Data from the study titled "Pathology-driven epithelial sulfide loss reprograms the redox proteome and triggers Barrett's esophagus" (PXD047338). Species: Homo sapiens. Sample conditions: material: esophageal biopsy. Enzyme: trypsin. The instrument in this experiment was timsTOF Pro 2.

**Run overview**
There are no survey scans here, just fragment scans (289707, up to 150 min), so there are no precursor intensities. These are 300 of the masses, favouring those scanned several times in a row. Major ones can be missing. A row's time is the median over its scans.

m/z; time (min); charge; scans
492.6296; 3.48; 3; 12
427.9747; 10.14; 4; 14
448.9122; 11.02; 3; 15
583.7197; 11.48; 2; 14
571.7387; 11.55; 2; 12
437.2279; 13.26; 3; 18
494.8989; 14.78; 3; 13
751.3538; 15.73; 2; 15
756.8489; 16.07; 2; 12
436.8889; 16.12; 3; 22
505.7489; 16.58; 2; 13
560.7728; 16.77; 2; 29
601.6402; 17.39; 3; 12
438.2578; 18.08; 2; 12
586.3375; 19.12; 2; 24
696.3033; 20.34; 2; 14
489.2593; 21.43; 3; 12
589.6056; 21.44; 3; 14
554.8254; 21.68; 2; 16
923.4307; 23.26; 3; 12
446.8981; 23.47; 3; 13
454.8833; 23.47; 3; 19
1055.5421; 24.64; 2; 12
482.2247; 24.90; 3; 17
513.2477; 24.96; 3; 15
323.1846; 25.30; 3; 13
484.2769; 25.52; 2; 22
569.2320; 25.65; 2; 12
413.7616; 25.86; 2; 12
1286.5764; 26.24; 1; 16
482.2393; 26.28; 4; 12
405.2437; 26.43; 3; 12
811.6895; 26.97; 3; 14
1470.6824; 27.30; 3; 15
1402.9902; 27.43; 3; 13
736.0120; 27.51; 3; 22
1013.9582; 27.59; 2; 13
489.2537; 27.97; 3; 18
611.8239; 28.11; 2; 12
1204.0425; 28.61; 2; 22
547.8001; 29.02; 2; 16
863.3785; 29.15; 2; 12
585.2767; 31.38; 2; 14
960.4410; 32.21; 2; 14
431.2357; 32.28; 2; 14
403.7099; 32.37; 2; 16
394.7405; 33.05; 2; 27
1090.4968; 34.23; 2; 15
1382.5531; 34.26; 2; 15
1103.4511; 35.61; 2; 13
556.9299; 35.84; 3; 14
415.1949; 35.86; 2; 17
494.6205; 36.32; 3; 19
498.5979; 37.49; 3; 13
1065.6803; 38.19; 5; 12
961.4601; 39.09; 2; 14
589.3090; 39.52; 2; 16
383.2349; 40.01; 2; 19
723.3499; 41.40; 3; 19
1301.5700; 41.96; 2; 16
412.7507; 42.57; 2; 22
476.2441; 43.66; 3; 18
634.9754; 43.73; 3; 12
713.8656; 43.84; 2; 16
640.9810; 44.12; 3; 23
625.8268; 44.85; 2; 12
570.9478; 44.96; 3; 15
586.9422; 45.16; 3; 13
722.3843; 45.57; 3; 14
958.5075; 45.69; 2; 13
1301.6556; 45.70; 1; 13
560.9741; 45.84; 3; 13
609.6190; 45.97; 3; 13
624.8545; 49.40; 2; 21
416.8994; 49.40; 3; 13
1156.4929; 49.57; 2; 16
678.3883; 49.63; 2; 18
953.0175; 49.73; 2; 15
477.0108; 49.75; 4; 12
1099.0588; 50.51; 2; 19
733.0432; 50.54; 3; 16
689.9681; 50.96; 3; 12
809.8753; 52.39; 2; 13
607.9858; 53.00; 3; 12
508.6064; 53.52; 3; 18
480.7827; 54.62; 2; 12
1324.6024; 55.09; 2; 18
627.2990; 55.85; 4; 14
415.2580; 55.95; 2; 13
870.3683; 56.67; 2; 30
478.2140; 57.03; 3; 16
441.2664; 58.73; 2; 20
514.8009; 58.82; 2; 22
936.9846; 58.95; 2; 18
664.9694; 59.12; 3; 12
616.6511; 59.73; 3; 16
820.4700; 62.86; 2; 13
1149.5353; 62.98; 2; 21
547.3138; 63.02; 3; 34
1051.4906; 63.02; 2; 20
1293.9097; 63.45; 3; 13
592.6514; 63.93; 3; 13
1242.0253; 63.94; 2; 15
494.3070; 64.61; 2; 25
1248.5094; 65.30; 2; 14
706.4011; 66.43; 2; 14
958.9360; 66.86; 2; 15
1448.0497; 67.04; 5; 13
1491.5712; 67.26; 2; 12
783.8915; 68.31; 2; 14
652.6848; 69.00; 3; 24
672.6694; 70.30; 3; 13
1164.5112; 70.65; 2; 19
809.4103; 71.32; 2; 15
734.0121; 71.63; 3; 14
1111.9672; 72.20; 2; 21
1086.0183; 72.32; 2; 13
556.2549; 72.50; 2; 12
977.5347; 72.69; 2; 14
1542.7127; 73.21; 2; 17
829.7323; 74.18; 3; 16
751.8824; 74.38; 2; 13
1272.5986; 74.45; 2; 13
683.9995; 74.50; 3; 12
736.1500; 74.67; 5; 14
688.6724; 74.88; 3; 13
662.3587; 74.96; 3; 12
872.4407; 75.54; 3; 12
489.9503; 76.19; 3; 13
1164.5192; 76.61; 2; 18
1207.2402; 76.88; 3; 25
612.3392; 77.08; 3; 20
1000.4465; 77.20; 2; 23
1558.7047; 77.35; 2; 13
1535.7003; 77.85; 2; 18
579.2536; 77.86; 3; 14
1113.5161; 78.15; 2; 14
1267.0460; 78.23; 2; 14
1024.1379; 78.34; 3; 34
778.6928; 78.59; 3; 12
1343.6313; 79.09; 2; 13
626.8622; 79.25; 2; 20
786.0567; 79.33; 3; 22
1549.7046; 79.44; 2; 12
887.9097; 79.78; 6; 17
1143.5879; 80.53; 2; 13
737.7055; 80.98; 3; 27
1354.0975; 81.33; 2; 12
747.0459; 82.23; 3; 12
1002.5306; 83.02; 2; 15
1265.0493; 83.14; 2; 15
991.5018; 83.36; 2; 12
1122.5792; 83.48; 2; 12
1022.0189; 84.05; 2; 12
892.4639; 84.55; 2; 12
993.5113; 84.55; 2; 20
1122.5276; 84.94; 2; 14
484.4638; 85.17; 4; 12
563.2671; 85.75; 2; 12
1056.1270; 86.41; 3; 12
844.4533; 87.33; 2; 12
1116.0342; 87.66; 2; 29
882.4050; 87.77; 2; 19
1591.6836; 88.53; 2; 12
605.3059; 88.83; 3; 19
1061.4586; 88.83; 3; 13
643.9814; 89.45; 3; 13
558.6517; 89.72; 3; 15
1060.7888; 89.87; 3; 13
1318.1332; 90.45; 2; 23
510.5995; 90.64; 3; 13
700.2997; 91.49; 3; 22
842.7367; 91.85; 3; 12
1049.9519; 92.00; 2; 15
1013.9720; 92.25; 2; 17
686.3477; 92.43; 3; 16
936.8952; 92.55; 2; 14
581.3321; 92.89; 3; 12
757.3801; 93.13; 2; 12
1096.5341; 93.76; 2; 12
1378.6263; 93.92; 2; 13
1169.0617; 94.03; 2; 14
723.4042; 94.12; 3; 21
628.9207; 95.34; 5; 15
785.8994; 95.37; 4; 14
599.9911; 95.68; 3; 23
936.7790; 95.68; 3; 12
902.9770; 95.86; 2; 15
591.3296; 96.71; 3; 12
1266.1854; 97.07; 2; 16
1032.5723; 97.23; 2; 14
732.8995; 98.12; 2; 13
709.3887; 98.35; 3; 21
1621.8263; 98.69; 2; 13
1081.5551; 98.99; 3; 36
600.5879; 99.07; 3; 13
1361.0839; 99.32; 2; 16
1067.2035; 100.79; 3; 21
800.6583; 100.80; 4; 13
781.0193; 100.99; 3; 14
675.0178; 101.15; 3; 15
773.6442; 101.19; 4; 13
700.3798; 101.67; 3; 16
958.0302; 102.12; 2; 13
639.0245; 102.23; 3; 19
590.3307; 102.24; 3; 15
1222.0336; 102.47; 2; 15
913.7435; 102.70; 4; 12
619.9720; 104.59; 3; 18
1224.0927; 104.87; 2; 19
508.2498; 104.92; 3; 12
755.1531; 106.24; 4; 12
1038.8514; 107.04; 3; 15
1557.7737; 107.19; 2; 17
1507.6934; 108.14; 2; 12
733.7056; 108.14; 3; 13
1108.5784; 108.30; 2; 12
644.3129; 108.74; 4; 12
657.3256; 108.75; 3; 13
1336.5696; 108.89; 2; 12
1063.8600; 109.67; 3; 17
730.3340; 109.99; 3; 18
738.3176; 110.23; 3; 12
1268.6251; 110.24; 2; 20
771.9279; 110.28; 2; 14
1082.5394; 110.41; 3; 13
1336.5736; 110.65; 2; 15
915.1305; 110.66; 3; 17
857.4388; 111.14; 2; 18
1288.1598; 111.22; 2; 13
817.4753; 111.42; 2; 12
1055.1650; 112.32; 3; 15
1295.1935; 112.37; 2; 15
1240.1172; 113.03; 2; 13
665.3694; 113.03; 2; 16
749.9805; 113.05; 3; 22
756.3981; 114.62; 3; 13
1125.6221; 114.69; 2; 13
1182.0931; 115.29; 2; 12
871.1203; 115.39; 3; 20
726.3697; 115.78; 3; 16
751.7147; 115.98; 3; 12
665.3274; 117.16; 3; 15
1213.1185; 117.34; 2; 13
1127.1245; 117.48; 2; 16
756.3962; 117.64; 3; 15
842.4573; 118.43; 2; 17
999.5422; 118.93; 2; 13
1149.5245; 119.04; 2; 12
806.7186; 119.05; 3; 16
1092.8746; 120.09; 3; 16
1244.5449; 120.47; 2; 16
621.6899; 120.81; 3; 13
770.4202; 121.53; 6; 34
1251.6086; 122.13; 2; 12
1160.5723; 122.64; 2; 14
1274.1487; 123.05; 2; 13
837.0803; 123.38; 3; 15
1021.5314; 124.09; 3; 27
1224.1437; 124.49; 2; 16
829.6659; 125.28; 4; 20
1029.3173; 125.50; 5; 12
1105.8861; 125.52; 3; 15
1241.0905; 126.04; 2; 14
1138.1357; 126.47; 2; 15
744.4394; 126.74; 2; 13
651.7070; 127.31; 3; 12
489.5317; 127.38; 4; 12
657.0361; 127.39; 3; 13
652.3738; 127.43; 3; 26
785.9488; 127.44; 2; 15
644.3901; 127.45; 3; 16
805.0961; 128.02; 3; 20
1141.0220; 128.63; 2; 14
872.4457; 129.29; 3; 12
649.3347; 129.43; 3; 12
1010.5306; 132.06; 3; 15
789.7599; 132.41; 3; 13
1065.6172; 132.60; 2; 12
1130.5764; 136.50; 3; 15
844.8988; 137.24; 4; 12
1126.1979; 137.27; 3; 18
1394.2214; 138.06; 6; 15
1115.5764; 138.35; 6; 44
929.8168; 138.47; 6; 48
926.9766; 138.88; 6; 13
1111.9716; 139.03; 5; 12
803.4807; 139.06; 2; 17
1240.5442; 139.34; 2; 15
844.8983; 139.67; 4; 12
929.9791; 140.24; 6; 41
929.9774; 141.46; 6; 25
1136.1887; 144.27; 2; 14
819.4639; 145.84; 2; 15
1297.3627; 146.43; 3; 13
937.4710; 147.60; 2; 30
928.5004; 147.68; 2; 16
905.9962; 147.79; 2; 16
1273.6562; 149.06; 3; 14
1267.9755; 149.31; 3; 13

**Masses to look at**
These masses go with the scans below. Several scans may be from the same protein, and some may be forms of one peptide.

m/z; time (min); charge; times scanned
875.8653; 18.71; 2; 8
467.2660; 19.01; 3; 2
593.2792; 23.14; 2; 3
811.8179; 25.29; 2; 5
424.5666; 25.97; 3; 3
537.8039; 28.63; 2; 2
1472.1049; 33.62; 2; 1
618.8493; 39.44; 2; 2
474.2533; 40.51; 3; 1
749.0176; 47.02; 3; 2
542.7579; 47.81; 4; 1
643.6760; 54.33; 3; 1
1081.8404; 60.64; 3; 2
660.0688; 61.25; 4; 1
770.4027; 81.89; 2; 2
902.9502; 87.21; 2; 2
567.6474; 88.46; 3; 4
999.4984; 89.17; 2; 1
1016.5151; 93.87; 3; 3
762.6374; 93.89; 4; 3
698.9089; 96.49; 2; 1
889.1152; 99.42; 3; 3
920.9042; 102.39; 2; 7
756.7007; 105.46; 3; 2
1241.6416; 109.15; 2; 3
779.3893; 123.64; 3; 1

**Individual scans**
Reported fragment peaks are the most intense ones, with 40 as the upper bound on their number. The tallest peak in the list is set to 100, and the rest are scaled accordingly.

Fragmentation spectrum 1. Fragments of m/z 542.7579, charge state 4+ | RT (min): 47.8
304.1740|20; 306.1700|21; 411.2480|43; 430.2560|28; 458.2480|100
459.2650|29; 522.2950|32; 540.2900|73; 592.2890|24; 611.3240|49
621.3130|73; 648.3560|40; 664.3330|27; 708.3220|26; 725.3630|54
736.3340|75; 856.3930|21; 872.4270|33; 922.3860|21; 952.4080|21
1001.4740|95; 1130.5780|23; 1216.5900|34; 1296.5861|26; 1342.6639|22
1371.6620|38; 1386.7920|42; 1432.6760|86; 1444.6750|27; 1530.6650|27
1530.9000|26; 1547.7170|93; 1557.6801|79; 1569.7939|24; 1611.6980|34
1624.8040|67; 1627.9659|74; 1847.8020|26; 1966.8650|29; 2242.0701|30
Marked peaks: 411.2480 y3 +VHR; 540.2900 y4 +E; 611.3240 y5 +A; 306.1700 y5^2; 725.3630 y6 +N; 872.4270 y7 +F; 1001.4740 y8 +E; 1216.5900 y10 +SK; 1432.6760 y12 +SE; 1547.7170 y13 +D; 304.1740 b2 +RF; 458.2480 b4 +PG; 621.3130 b5 +Y; 736.3340 b6 +D; 952.4080 b8 +SE; 1296.5861 b11 +SKE; 1557.6801 b13 +FN; 664.3330 y11-H2O^2; 708.3220 y12-NH3^2; 1530.6650 y13-NH3; 1847.8020 y16-NH3; 1611.6980 b14-NH3; 430.2560 a4
Candidates:
- RFPGYDSESKEFNAEVHR: very strong
From: Large ribosomal subunit protein uL18 (RPL5, P46777)

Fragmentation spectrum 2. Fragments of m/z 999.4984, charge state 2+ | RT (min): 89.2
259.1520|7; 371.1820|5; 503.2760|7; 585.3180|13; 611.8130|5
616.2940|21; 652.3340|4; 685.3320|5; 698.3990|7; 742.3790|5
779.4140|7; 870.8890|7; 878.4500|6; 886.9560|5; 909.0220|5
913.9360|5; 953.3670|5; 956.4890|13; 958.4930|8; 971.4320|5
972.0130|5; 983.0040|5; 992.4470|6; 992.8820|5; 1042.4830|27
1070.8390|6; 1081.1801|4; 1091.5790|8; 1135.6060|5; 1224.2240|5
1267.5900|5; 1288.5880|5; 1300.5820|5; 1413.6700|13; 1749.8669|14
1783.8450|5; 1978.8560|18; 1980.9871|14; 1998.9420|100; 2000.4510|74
Marked peaks: 616.2940 y5; 1042.4830 y9; 1300.5820 y11 +EE; 1413.6700 y12 +I; 1783.8450 y15 +LQE; 585.3180 b5; 698.3990 b6 +I; 956.4890 b8 +EE
Candidates:
- TILQEIEEPSLEPENEK: strong
From: Scaffold attachment factor B1 (SAFB, Q15424)

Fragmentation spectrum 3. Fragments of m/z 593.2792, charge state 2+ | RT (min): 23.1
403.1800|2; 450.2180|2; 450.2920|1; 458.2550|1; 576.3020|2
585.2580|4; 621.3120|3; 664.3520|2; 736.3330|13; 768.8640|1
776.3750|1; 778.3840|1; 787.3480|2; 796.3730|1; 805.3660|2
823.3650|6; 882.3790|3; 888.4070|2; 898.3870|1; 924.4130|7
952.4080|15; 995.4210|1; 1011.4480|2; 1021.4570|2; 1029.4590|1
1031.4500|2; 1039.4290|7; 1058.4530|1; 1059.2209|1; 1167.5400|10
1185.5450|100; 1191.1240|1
Against scan 1, the neutral mass is about 982.46 Da lighter. Shared peaks include scan 1's b4, b5, b6 and b8. Moved by the same mass: scan 1's y12 to 450.2180 (y4 here).
Marked peaks: 450.2180 y4; 882.3790 y8; 1029.4590 y9 +F; 458.2550 b4; 621.3120 b5 +Y; 736.3330 b6 +D; 823.3650 b7 +S; 952.4080 b8 +E; 1039.4290 b9 +S; 1011.4480 y9-H2O; 805.3660 b7-H2O; 403.1800 b7-H2O^2; 1021.4570 b9-H2O; 924.4130 a8; 1185.5450 precursor
Candidates:
- RFPGYDSESK: very strong
From: Large ribosomal subunit protein uL18 (RPL5, P46777)

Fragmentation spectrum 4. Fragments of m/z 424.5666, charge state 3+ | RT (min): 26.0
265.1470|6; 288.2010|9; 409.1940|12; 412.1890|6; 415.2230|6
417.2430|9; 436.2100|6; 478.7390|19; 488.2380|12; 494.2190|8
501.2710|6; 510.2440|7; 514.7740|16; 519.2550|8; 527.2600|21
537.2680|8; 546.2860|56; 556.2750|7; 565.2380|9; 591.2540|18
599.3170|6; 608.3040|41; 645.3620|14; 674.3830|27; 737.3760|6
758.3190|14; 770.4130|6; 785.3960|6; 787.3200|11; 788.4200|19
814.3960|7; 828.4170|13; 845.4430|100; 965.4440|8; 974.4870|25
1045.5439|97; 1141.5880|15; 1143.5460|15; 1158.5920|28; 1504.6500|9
Marked peaks: 288.2010 y2 +LR; 417.2430 y3 +E; 546.2860 y4 +E; 674.3830 y5 +K; 788.4200 y6 +N; 845.4430 y7 +G; 974.4870 y8 +E; 1158.5920 y10 +IA; 770.4130 y6-H2O; 828.4170 y7-NH3; 478.7390 y8-H2O^2; 1141.5880 y10-NH3
Candidates:
- LIAEGNKEELR: very strong
From: Phosphopentomutase (PGM2, Q96G03)

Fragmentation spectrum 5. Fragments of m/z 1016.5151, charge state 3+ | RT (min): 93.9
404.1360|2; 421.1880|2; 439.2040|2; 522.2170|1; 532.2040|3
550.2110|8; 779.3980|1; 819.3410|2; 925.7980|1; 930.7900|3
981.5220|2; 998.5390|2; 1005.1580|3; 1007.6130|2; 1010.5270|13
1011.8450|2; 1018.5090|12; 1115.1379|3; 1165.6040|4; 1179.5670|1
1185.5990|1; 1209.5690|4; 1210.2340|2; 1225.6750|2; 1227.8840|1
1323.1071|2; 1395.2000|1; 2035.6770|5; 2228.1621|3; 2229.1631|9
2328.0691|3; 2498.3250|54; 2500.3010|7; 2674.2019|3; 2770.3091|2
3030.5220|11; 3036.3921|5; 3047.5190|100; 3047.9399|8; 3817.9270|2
Marked peaks: 981.5220 y17^2; 2229.1631 y20 +PGL; 1165.6040 y21^2 +T; 2498.3250 y23 +PA; 1395.2000 y25^2 +YQ; 550.2110 b4; 819.3410 b7 +PAT; 404.1360 b3-H2O; 532.2040 b4-H2O; 522.2170 a4; 1010.5270 precursor-H2O^3; 3047.5190 precursor
Candidates:
- EEYQPATPGLGM[Oxidation]FVEVKDPEDKVILAR: weak
From: Transmembrane emp24 domain-containing protein 9 (TMED9, Q9BVK6), if the peptide is right

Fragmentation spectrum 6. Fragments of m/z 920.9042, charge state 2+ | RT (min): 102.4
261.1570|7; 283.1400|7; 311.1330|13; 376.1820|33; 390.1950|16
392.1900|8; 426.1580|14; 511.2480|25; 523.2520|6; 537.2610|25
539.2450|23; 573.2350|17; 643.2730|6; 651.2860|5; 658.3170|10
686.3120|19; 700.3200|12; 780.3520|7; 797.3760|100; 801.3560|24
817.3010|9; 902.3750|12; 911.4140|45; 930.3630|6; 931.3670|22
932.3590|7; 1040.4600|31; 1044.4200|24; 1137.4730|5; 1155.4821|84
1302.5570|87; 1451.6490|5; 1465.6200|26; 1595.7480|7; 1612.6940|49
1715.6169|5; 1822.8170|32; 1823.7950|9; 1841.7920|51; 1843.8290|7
Marked peaks: 261.1570 y2 +NK; 390.1950 y3 +E; 537.2610 y4 +F; 700.3200 y5 +Y; 797.3760 y6 +P; 911.4140 y7 +N; 1040.4600 y8 +E; 1155.4821 y9 +D; 1302.5570 y10 +F; 1465.6200 y11 +Y; 1612.6940 y12 +F; 376.1820 b3 +IDF; 539.2450 b4 +Y; 686.3120 b5 +F; 930.3630 b7 +DE; 1044.4200 b8 +N; 780.3520 y6-NH3; 1137.4730 y9-H2O; 643.2730 y10-NH3^2; 511.2480 a4; 658.3170 a5
Candidates:
- IDFYFDENPYFENK: very strong
From: Protein SET (SET, Q01105) (or a close relative)

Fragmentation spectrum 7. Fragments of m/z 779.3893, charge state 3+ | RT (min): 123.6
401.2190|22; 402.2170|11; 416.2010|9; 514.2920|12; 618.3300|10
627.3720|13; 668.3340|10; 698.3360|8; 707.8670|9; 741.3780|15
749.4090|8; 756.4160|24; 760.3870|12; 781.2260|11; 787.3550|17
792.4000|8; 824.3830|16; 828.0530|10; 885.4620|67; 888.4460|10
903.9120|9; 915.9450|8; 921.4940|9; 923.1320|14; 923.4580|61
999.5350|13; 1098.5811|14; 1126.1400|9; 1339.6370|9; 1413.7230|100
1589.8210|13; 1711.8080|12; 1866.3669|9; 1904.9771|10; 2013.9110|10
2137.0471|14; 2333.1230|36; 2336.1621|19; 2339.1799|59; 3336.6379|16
Marked peaks: 401.2190 y3 +PER; 514.2920 y4 +L; 627.3720 y5 +L; 756.4160 y6 +E; 885.4620 y7 +E; 1413.7230 y12; 824.3830 b7; 923.4580 b8 +V; 2336.1621 precursor
Candidates:
- YKGQEAFVPGFNIEELLPER: strong
From: Carbonic anhydrase 12 (CA12, O43570)

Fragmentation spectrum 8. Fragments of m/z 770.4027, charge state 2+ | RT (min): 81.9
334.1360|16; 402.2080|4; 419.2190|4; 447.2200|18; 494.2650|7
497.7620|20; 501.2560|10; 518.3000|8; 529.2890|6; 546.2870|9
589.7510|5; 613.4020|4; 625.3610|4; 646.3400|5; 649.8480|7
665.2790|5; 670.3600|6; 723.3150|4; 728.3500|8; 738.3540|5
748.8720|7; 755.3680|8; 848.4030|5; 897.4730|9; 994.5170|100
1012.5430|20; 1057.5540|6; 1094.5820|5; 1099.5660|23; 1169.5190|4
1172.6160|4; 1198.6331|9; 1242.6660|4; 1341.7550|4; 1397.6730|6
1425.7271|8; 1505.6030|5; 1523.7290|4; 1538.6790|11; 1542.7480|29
Marked peaks: 501.2560 y4; 897.4730 y8; 994.5170 y9 +P; 497.7620 y9^2; 334.1360 b3 +AFD; 447.2200 b4 +L; 546.2870 b5 +V
Candidates:
- AFDLVPPEAVPEQK: strong
From: Phosphopentomutase (PGM2, Q96G03)

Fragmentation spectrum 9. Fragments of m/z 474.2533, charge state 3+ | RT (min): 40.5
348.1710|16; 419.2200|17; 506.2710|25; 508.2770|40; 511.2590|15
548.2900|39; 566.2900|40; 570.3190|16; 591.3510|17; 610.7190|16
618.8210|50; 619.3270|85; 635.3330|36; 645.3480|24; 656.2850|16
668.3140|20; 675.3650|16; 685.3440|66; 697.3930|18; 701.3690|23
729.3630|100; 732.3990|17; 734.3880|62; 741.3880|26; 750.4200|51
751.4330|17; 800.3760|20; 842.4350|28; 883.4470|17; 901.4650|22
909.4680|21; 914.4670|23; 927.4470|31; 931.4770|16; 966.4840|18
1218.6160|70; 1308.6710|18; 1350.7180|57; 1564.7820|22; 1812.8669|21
Marked peaks: 508.2770 y4; 966.4840 y8; 618.8210 y10^2 +NR; 675.3650 y11^2 +L; 750.4200 b7; 1218.6160 y10-H2O
Candidates:
- ALNRPPTYPTKY: strong
From: Eukaryotic translation initiation factor 5 (EIF5, P55010)

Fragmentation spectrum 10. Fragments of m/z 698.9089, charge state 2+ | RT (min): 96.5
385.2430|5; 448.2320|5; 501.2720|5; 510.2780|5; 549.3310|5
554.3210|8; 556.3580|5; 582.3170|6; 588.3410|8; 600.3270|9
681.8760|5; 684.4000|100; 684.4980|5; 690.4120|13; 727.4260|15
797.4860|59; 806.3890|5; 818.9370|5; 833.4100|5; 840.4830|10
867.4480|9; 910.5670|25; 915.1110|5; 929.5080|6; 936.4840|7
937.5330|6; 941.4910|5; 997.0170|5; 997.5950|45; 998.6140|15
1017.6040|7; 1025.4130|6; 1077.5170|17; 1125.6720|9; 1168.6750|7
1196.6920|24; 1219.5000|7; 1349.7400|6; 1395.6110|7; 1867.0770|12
Marked peaks: 684.4000 y6; 797.4860 y7 +I; 910.5670 y8 +I; 997.5950 y9 +S; 1125.6720 y10 +Q; 1196.6920 y11 +A; 600.3270 b6; 554.3210 y10-H2O^2; 582.3170 b6-H2O
Candidates:
- VTAQSIIPGILER: very strong
From: Clustered mitochondria protein homolog (CLUH, O75153)

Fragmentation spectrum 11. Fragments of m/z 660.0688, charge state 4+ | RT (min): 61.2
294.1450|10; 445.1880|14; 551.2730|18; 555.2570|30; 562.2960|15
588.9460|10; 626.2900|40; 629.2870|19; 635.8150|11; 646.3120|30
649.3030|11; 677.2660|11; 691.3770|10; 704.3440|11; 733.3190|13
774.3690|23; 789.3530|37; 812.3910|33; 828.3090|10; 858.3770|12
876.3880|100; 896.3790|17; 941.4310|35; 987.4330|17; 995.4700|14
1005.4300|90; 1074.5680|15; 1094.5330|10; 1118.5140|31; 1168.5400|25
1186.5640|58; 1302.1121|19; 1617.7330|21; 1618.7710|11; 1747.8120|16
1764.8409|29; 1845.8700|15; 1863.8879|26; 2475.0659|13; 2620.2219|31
Marked peaks: 646.3120 y5; 774.3690 y6 +Q; 635.8150 b11^2; 704.3440 b12^2 +H; 1764.8409 b15 +IDE; 588.9460 b15^3; 1863.8879 b16 +V; 629.2870 y5-NH3; 1618.7710 b14-NH3; 1747.8120 b15-NH3; 1845.8700 b16-H2O
Candidates:
- KGEKEQQEAIEHIDEVQNEIDR: weak
From: Protein SET (SET, Q01105) (or a close relative), if the peptide is right

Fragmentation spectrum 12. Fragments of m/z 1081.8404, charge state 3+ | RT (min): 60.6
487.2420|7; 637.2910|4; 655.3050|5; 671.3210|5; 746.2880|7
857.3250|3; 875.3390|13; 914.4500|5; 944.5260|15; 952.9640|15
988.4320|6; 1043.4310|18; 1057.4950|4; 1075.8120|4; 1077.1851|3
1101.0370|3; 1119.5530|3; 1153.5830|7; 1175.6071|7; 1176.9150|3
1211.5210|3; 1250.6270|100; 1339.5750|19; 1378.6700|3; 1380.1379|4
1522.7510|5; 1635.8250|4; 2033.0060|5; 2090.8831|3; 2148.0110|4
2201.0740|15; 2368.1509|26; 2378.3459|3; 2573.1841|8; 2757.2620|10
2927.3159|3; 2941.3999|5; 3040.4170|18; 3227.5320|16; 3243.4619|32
Marked peaks: 487.2420 y5; 914.4500 y9; 1153.5830 y12 +PAA; 1250.6270 y13 +P; 1378.6700 y14 +Q; 1522.7510 y16 +GS; 1635.8250 y17 +L; 952.9640 y20^2 +PGD; 2033.0060 y22 +GA; 2201.0740 y24 +PA; 1101.0370 y24^2; 746.2880 b7; 875.3390 b8 +E; 1043.4310 b10 +PA; 1211.5210 b12 +PA; 1339.5750 b14 +GA; 2573.1841 b27; 2757.2620 b29 +PS; 2941.3999 b31 +PS; 3040.4170 b32 +V; 857.3250 b8-H2O
Candidates:
- AEEPM[Oxidation]ATEPAPAGAPGDLGSQPPAAKDPSPSVQG: strong
From: Clustered mitochondria protein homolog (CLUH, O75153)

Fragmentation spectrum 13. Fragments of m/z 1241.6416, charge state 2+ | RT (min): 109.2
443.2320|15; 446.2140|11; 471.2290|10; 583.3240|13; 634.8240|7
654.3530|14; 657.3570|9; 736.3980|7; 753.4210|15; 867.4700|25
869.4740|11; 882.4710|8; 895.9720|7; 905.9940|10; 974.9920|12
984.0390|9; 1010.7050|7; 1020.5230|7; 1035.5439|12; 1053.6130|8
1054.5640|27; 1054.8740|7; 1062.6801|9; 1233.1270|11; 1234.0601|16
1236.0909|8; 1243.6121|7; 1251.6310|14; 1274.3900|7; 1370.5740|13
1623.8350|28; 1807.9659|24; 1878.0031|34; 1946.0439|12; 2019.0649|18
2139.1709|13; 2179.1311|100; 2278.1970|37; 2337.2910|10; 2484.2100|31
Marked peaks: 654.3530 b7; 753.4210 b8 +V; 867.4700 b9 +N; 1623.8350 b17; 1807.9659 b19 +LA; 2179.1311 b24; 2278.1970 b25 +V; 736.3980 b8-NH3; 1035.5439 b11-H2O; 1251.6310 b13-NH3; 2019.0649 b22-H2O; 1233.1270 precursor-NH3^2
Candidates:
- AQAALQAVNSVQSGNLALAASAAAVDA: strong
From: Polypyrimidine tract-binding protein 1 (PTBP1, P26599)

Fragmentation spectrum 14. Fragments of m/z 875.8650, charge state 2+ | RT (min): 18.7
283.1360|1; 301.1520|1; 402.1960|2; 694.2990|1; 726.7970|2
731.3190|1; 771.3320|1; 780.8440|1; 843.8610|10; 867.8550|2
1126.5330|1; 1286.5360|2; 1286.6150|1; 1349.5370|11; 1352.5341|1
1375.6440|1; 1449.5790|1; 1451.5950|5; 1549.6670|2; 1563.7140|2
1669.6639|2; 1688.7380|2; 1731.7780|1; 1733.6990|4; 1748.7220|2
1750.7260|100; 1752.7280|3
Marked peaks: 1349.5370 y10; 1549.6670 y12 +VT; 301.1520 b3 +NSV; 402.1960 b4 +T; 283.1360 b3-H2O; 1750.7260 precursor
Candidates:
- NSVTPDM[Dioxidation]M[Oxidation]EEMYKK: very weak
- NSVTPDM[Dioxidation]MEEM[Oxidation]YKK: very weak
- NSVTPDMM[Dioxidation]EEM[Oxidation]YKK: very weak
From: Large ribosomal subunit protein uL18 (RPL5, P46777), if the peptide is right

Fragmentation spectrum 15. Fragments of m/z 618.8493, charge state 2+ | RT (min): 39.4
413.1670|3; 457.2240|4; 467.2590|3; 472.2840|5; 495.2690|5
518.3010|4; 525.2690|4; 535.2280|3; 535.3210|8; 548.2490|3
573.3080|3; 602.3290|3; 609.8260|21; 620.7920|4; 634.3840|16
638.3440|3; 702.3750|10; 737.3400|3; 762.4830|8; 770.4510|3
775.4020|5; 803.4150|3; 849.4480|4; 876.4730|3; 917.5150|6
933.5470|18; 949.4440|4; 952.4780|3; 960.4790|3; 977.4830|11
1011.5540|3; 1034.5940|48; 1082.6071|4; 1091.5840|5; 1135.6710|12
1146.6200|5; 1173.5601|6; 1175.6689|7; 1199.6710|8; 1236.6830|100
Marked peaks: 535.3210 y5; 634.3840 y6 +V; 762.4830 y7 +K; 933.5470 y9 +GN; 1034.5940 y10 +T; 702.3750 b7; 849.4480 b8 +F; 960.4790 b10-NH3; 1236.6830 precursor
Candidates:
- TTTGNKVFGALK: very strong
From: Large ribosomal subunit protein uL18 (RPL5, P46777)

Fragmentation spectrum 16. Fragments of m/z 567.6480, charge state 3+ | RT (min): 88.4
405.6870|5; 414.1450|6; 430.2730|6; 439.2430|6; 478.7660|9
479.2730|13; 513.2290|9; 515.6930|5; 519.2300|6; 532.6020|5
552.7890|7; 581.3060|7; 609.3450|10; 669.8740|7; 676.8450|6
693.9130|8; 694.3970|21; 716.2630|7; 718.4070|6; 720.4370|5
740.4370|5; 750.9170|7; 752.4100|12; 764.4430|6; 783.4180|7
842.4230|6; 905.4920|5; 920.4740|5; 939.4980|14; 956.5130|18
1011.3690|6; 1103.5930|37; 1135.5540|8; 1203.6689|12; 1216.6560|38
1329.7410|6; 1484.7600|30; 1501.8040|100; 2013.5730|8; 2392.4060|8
Marked peaks: 478.7660 y9^2; 1103.5930 y10 +F; 1216.6560 y11 +L; 1329.7410 y12 +I; 750.9170 y14^2 +NG; 956.5130 b10; 939.4980 b10-NH3; 513.2290 int(PGGSVD)
Candidates:
- SINGILFPGGSVDLRR: strong
From: Gamma-glutamyl hydrolase (GGH, Q92820)

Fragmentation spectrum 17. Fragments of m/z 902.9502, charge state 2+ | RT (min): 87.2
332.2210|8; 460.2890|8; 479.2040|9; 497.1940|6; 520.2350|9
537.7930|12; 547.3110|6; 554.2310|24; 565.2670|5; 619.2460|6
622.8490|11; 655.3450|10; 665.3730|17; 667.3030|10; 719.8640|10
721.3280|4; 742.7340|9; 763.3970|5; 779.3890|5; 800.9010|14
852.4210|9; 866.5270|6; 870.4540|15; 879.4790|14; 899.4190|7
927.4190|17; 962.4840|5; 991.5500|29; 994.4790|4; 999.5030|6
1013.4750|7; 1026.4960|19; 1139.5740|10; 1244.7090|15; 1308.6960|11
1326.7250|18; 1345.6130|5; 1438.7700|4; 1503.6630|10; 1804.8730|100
Marked peaks: 460.2890 y4; 991.5500 y9; 1308.6960 y12 +GIM[Oxidation]; 800.9010 y14^2 +YE; 497.1940 b4; 554.2310 b5 +G; 667.3030 b6 +I; 927.4190 b8 +M[Oxidation]L; 1026.4960 b9 +V; 1345.6130 b12 +DGF
Candidates:
- GFYEGIM[Oxidation]LVDGFKGQK: very strong
From: Leucine--tRNA ligase, cytoplasmic (LARS1, Q9P2J5)

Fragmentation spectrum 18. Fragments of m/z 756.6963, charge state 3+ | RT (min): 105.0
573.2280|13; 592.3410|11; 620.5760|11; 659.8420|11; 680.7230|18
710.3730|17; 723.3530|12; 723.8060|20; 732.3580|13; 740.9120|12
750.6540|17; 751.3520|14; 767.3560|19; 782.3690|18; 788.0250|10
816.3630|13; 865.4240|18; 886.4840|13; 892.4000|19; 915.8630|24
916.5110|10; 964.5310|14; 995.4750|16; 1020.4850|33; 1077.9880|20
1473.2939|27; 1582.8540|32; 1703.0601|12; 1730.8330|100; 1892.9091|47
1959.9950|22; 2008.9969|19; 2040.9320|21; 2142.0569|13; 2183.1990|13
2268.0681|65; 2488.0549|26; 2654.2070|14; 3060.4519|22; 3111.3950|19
Marked peaks: 964.5310 y8; 865.4240 y14^2; 1892.9091 y15 +Y; 1020.4850 y16^2 +F; 1077.9880 y17^2 +D; 2268.0681 precursor
Candidates:
- IDFYFDENPYFENKVLSK: strong
From: Protein SET (SET, Q01105)

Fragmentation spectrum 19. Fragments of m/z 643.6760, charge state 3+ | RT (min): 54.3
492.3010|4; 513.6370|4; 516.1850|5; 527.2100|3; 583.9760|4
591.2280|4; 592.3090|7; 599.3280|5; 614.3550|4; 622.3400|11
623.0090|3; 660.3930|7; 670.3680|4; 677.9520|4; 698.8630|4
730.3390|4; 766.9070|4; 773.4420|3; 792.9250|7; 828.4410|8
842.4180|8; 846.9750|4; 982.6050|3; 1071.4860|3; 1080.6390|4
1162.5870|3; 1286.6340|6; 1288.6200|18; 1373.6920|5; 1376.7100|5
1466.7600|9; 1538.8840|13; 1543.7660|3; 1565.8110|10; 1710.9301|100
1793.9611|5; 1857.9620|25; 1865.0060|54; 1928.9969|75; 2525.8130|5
Marked peaks: 982.6050 y9; 1538.8840 y14; 1710.9301 y16 +GD; 1857.9620 y17 +M[Oxidation]; 842.4180 b16^2; 1793.9611 y17-CH4SO; 527.2100 b6-CH4SO; 622.3400 precursor-CH4SO^3; 1928.9969 precursor
Candidates:
- AM[Oxidation]GDAEIKDGERLPLAVK: strong
From: Coatomer subunit beta' (COPB2, P35606)

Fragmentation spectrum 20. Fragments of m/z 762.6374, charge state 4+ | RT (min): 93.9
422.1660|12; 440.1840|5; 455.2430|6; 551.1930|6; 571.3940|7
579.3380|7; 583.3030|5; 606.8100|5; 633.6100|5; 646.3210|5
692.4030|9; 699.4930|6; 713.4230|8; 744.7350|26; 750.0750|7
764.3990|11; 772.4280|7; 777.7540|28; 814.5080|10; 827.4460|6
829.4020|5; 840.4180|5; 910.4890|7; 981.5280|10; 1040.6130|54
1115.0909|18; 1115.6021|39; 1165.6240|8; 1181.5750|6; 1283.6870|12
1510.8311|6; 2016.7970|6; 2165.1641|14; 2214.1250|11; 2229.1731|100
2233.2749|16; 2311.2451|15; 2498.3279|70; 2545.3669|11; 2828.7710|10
Marked peaks: 571.3940 y5; 699.4930 y6 +K; 814.5080 y7 +D; 1040.6130 y9 +PE; 981.5280 y17^2; 2229.1731 y20 +PGL; 1115.0909 y20^2; 1165.6240 y21^2 +T; 2498.3279 y23 +PA; 1115.6021 y20^2 isotope
Candidates:
- EEYQPATPGLGM[Oxidation]FVEVKDPEDKVILAR: strong
From: Transmembrane emp24 domain-containing protein 9 (TMED9, Q9BVK6)

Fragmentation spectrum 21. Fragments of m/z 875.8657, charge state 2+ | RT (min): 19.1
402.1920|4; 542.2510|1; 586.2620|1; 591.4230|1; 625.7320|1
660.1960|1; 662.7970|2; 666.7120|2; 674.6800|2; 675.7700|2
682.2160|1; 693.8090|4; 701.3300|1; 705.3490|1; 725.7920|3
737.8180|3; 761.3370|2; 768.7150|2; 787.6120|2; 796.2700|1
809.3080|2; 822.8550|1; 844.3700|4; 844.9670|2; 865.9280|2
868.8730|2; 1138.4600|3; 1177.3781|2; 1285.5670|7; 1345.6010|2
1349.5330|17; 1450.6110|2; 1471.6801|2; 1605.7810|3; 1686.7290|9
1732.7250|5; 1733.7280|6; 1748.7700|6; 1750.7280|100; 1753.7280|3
Marked peaks: 1349.5330 y10; 1450.6110 y11 +T; 725.7920 y11^2; 402.1920 b4; 1750.7280 precursor
Candidates:
- NSVTPDM[Oxidation]M[Dioxidation]EEMYKK: very weak
- NSVTPDM[Dioxidation]MEEM[Oxidation]YKK: very weak
- NSVTPDMM[Dioxidation]EEM[Oxidation]YKK: very weak
From: Large ribosomal subunit protein uL18 (RPL5, P46777), if the peptide is right

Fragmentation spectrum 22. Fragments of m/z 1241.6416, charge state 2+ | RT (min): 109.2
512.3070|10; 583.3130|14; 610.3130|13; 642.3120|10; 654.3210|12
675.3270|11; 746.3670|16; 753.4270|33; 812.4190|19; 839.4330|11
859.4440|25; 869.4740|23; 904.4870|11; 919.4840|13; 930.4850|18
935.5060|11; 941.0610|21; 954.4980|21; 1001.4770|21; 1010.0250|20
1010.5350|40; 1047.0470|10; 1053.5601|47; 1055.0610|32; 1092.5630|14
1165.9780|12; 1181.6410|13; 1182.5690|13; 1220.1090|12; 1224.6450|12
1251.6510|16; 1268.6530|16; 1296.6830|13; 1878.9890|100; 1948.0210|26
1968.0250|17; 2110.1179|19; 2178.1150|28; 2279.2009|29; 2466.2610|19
Marked peaks: 675.3270 y8; 746.3670 y9 +A; 859.4440 y10 +L; 930.4850 y11 +A; 583.3130 b6; 753.4270 b8 +AV; 954.4980 b10 +NS; 1053.5601 b11 +V; 1181.6410 b12 +Q; 1268.6530 b13 +S; 1878.9890 b20; 1251.6510 b13-NH3; 1948.0210 b21-H2O
Candidates:
- AQAALQAVNSVQSGNLALAASAAAVDA: strong
From: Polypyrimidine tract-binding protein 1 (PTBP1, P26599)

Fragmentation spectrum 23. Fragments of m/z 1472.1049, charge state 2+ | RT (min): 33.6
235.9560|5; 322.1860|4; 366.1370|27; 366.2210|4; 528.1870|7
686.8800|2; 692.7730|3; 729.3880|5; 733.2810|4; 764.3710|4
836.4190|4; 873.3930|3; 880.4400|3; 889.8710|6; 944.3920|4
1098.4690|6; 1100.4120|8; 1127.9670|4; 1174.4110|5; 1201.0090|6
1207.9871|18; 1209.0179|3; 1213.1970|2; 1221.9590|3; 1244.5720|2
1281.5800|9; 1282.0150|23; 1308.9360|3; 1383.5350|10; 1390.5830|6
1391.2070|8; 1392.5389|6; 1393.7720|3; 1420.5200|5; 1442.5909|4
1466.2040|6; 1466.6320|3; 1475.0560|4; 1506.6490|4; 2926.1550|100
Marked peaks: none made
Candidates: unidentified

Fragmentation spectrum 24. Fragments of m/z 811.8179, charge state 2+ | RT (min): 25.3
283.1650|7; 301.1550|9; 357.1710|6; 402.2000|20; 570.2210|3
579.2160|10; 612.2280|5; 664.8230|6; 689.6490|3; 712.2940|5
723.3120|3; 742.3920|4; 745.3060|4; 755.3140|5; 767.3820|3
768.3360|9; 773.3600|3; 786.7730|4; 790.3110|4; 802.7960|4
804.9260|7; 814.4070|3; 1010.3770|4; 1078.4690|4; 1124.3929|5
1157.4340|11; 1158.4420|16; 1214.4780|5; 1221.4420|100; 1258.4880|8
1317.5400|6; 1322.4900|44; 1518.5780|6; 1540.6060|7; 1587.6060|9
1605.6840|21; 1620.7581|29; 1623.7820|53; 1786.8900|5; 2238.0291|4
Marked peaks: 1124.3929 y8; 1221.4420 y9 +P; 1322.4900 y10 +T; 301.1550 b3 +NSV; 402.2000 b4 +T; 745.3060 b7 +PDM; 1258.4880 y10-CH4SO
Candidates:
- NSVTPDMM[Dioxidation]EEM[Oxidation]YK: very weak
- NSVTPDM[Oxidation]M[Dioxidation]EEMYK: very weak
- NSVTPDM[Oxidation]MEEM[Dioxidation]YK: very weak
From: Large ribosomal subunit protein uL18 (RPL5, P46777), if the peptide is right

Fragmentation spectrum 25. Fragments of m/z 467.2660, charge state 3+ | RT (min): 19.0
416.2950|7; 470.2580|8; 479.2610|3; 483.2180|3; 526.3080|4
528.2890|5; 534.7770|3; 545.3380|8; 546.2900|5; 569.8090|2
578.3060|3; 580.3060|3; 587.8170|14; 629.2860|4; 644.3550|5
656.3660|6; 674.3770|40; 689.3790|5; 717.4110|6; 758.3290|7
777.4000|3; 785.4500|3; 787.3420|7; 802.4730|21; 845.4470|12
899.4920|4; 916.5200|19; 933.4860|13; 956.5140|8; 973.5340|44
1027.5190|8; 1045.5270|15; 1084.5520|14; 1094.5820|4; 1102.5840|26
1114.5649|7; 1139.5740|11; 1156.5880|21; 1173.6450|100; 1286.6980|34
Relative to scan 4, the neutral mass is about 128.10 Da heavier. Moved by the same mass: scan 4's y2 to 416.2950 (y3 here), y3 to 545.3380 (y4 here), y4 to 674.3770 (y5 here), y5 to 802.4730 (y6 here), y6 to 916.5200 (y7 here).
Marked peaks: 416.2950 y3 +LRK; 545.3380 y4 +E; 674.3770 y5 +E; 802.4730 y6 +K; 916.5200 y7 +N; 973.5340 y8 +G; 1102.5840 y9 +E; 1286.6980 y11 +IA; 656.3660 y5-H2O; 785.4500 y6-NH3; 899.4920 y7-NH3; 956.5140 y8-NH3; 1084.5520 y9-H2O; 1156.5880 y10-NH3; 578.3060 y10-H2O^2; 580.3060 b6-H2O
Candidates:
- LIAEGNKEELRK: very strong
From: Phosphopentomutase (PGM2, Q96G03)

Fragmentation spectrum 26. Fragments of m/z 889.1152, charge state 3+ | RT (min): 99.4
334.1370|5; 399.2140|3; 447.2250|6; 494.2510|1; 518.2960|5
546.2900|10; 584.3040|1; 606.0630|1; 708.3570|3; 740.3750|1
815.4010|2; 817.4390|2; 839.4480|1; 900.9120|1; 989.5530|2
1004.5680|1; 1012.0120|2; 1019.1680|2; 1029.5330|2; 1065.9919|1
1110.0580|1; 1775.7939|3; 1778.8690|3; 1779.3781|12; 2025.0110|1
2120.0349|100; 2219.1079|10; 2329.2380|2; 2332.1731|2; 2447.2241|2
Relative to scan 8, the neutral mass is about 1125.53 Da heavier. The peaks in common include that scan's b3, b4 and b5. Moved by the same mass: scan 8's y9 to 2120.0349 (y19 here).
Marked peaks: 817.4390 y7; 1029.5330 y9 +PD; 1012.0120 y18^2; 2120.0349 y19 +P; 2219.1079 y20 +V; 1110.0580 y20^2; 2332.1731 y21 +L; 2447.2241 y22 +D; 334.1370 b3 +AFD; 447.2250 b4 +L; 546.2900 b5 +V; 1778.8690 y16-H2O; 518.2960 a5
Candidates:
- AFDLVPPEAVPEQKDPDPEFPTVK: strong
From: Phosphopentomutase (PGM2, Q96G03)

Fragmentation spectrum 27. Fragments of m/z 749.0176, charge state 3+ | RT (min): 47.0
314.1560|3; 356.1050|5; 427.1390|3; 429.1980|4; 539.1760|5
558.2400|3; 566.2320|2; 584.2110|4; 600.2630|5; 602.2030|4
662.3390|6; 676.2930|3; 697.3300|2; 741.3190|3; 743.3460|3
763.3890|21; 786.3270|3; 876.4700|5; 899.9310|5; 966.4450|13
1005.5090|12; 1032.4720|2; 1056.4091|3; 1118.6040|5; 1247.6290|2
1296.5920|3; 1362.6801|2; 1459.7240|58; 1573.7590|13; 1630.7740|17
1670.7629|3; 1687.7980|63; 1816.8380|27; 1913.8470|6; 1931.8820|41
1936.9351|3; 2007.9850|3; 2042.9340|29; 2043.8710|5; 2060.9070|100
Marked peaks: 662.3390 y6; 763.3890 y7 +T; 876.4700 y8 +I; 1005.5090 y9 +E; 1118.6040 y10 +I; 1247.6290 y11 +E; 1362.6801 y12 +D; 1459.7240 y13 +P; 1573.7590 y14 +N; 1630.7740 y15 +G; 1687.7980 y16 +G; 1816.8380 y17 +E; 1931.8820 y18 +D; 966.4450 y18^2; 2060.9070 y19 +E; 429.1980 b4; 558.2400 b5 +E; 786.3270 b8 +GGN; 1670.7629 b16; 899.9310 y17-H2O^2; 1913.8470 y18-H2O; 2042.9340 y19-H2O; 2043.8710 y19-NH3; 743.3460 precursor-NH3^3
Candidates:
- AIEDEGGNPDEIEITSEGNKK: very strong
From: Scaffold attachment factor B1 (SAFB, Q15424)

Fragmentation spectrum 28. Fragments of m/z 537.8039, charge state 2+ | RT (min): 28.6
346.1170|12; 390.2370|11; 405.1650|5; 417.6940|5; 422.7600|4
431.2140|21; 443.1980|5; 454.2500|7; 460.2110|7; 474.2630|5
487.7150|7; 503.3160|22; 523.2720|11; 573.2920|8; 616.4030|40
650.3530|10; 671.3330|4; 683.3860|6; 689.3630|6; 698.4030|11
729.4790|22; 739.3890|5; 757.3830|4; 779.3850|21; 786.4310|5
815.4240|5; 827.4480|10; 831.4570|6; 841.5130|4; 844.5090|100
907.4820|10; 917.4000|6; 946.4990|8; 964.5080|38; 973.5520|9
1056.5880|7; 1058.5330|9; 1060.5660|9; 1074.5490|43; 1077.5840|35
Marked peaks: 390.2370 y3 +KDK; 503.3160 y4 +I; 616.4030 y5 +I; 729.4790 y6 +I; 844.5090 y7 +D; 422.7600 y7^2; 973.5520 y8 +E
Candidates:
- TEDIIIKDK: very strong
From: Leucine--tRNA ligase, cytoplasmic (LARS1, Q9P2J5)

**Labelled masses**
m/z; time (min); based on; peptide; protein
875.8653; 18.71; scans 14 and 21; NSVTPDM[Dioxidation]M[Oxidation]EEMYKK (only a guess); RPL5, if the peptide is right
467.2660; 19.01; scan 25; LIAEGNKEELRK; PGM2
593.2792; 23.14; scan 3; RFPGYDSESK; RPL5
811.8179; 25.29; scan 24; NSVTPDMM[Dioxidation]EEM[Oxidation]YK (only a guess); RPL5, if the peptide is right
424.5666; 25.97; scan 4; LIAEGNKEELR; PGM2
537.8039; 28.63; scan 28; TEDIIIKDK; LARS1
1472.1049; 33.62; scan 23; unassigned; -
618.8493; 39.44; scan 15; TTTGNKVFGALK; RPL5
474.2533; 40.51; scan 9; ALNRPPTYPTKY; EIF5
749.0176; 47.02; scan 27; AIEDEGGNPDEIEITSEGNKK; SAFB
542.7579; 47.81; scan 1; RFPGYDSESKEFNAEVHR; RPL5
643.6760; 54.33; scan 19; AM[Oxidation]GDAEIKDGERLPLAVK; COPB2
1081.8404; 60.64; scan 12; AEEPM[Oxidation]ATEPAPAGAPGDLGSQPPAAKDPSPSVQG; CLUH
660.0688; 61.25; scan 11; KGEKEQQEAIEHIDEVQNEIDR (uncertain); SET (or a close relative), if the peptide is right
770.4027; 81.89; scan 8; AFDLVPPEAVPEQK; PGM2
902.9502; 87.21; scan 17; GFYEGIM[Oxidation]LVDGFKGQK; LARS1
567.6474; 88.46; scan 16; SINGILFPGGSVDLRR; GGH
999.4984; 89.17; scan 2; TILQEIEEPSLEPENEK; SAFB
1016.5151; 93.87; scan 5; EEYQPATPGLGM[Oxidation]FVEVKDPEDKVILAR (uncertain); TMED9, if the peptide is right
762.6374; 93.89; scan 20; EEYQPATPGLGM[Oxidation]FVEVKDPEDKVILAR; TMED9
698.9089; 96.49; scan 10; VTAQSIIPGILER; CLUH
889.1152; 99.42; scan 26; AFDLVPPEAVPEQKDPDPEFPTVK; PGM2
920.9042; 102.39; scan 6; IDFYFDENPYFENK; SET (or a close relative)
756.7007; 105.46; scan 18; IDFYFDENPYFENKVLSK; SET
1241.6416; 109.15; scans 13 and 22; AQAALQAVNSVQSGNLALAASAAAVDA; PTBP1
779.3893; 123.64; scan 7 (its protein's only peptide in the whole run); YKGQEAFVPGFNIEELLPER; CA12 (rests on one peptide)

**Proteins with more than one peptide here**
- Scans 1, 3 and 15: 3 peptides of Large ribosomal subunit protein uL18 (RPL5, P46777). These scans cover residues 153-164 and 179-196 of its 297 residues. Scans 14, 21 and 24 may belong here too.
- Scans 2 and 27: 2 peptides of Scaffold attachment factor B1 (SAFB, Q15424). These scans cover residues 64-84 and 200-216 of its 915 residues.
- Scans 4, 8, 25 and 26: 4 peptides of Phosphopentomutase (PGM2, Q96G03). These scans cover residues 38-49 and 269-292 of its 612 residues.
- Scans 6 and 18: 2 peptides of Protein SET (SET, Q01105). These scans cover residues 137-154 of its 290 residues. 1 of the peptides could also come from a close relative. Scan 11 may belong here too.
- Scans 10 and 12: 2 peptides of Clustered mitochondria protein homolog (CLUH, O75153). These scans cover residues 482-494 and 1276-1309 of its 1309 residues.
- Scans 17 and 28: 2 peptides of Leucine--tRNA ligase, cytoplasmic (LARS1, Q9P2J5). These scans cover residues 131-139 and 471-486 of its 1176 residues.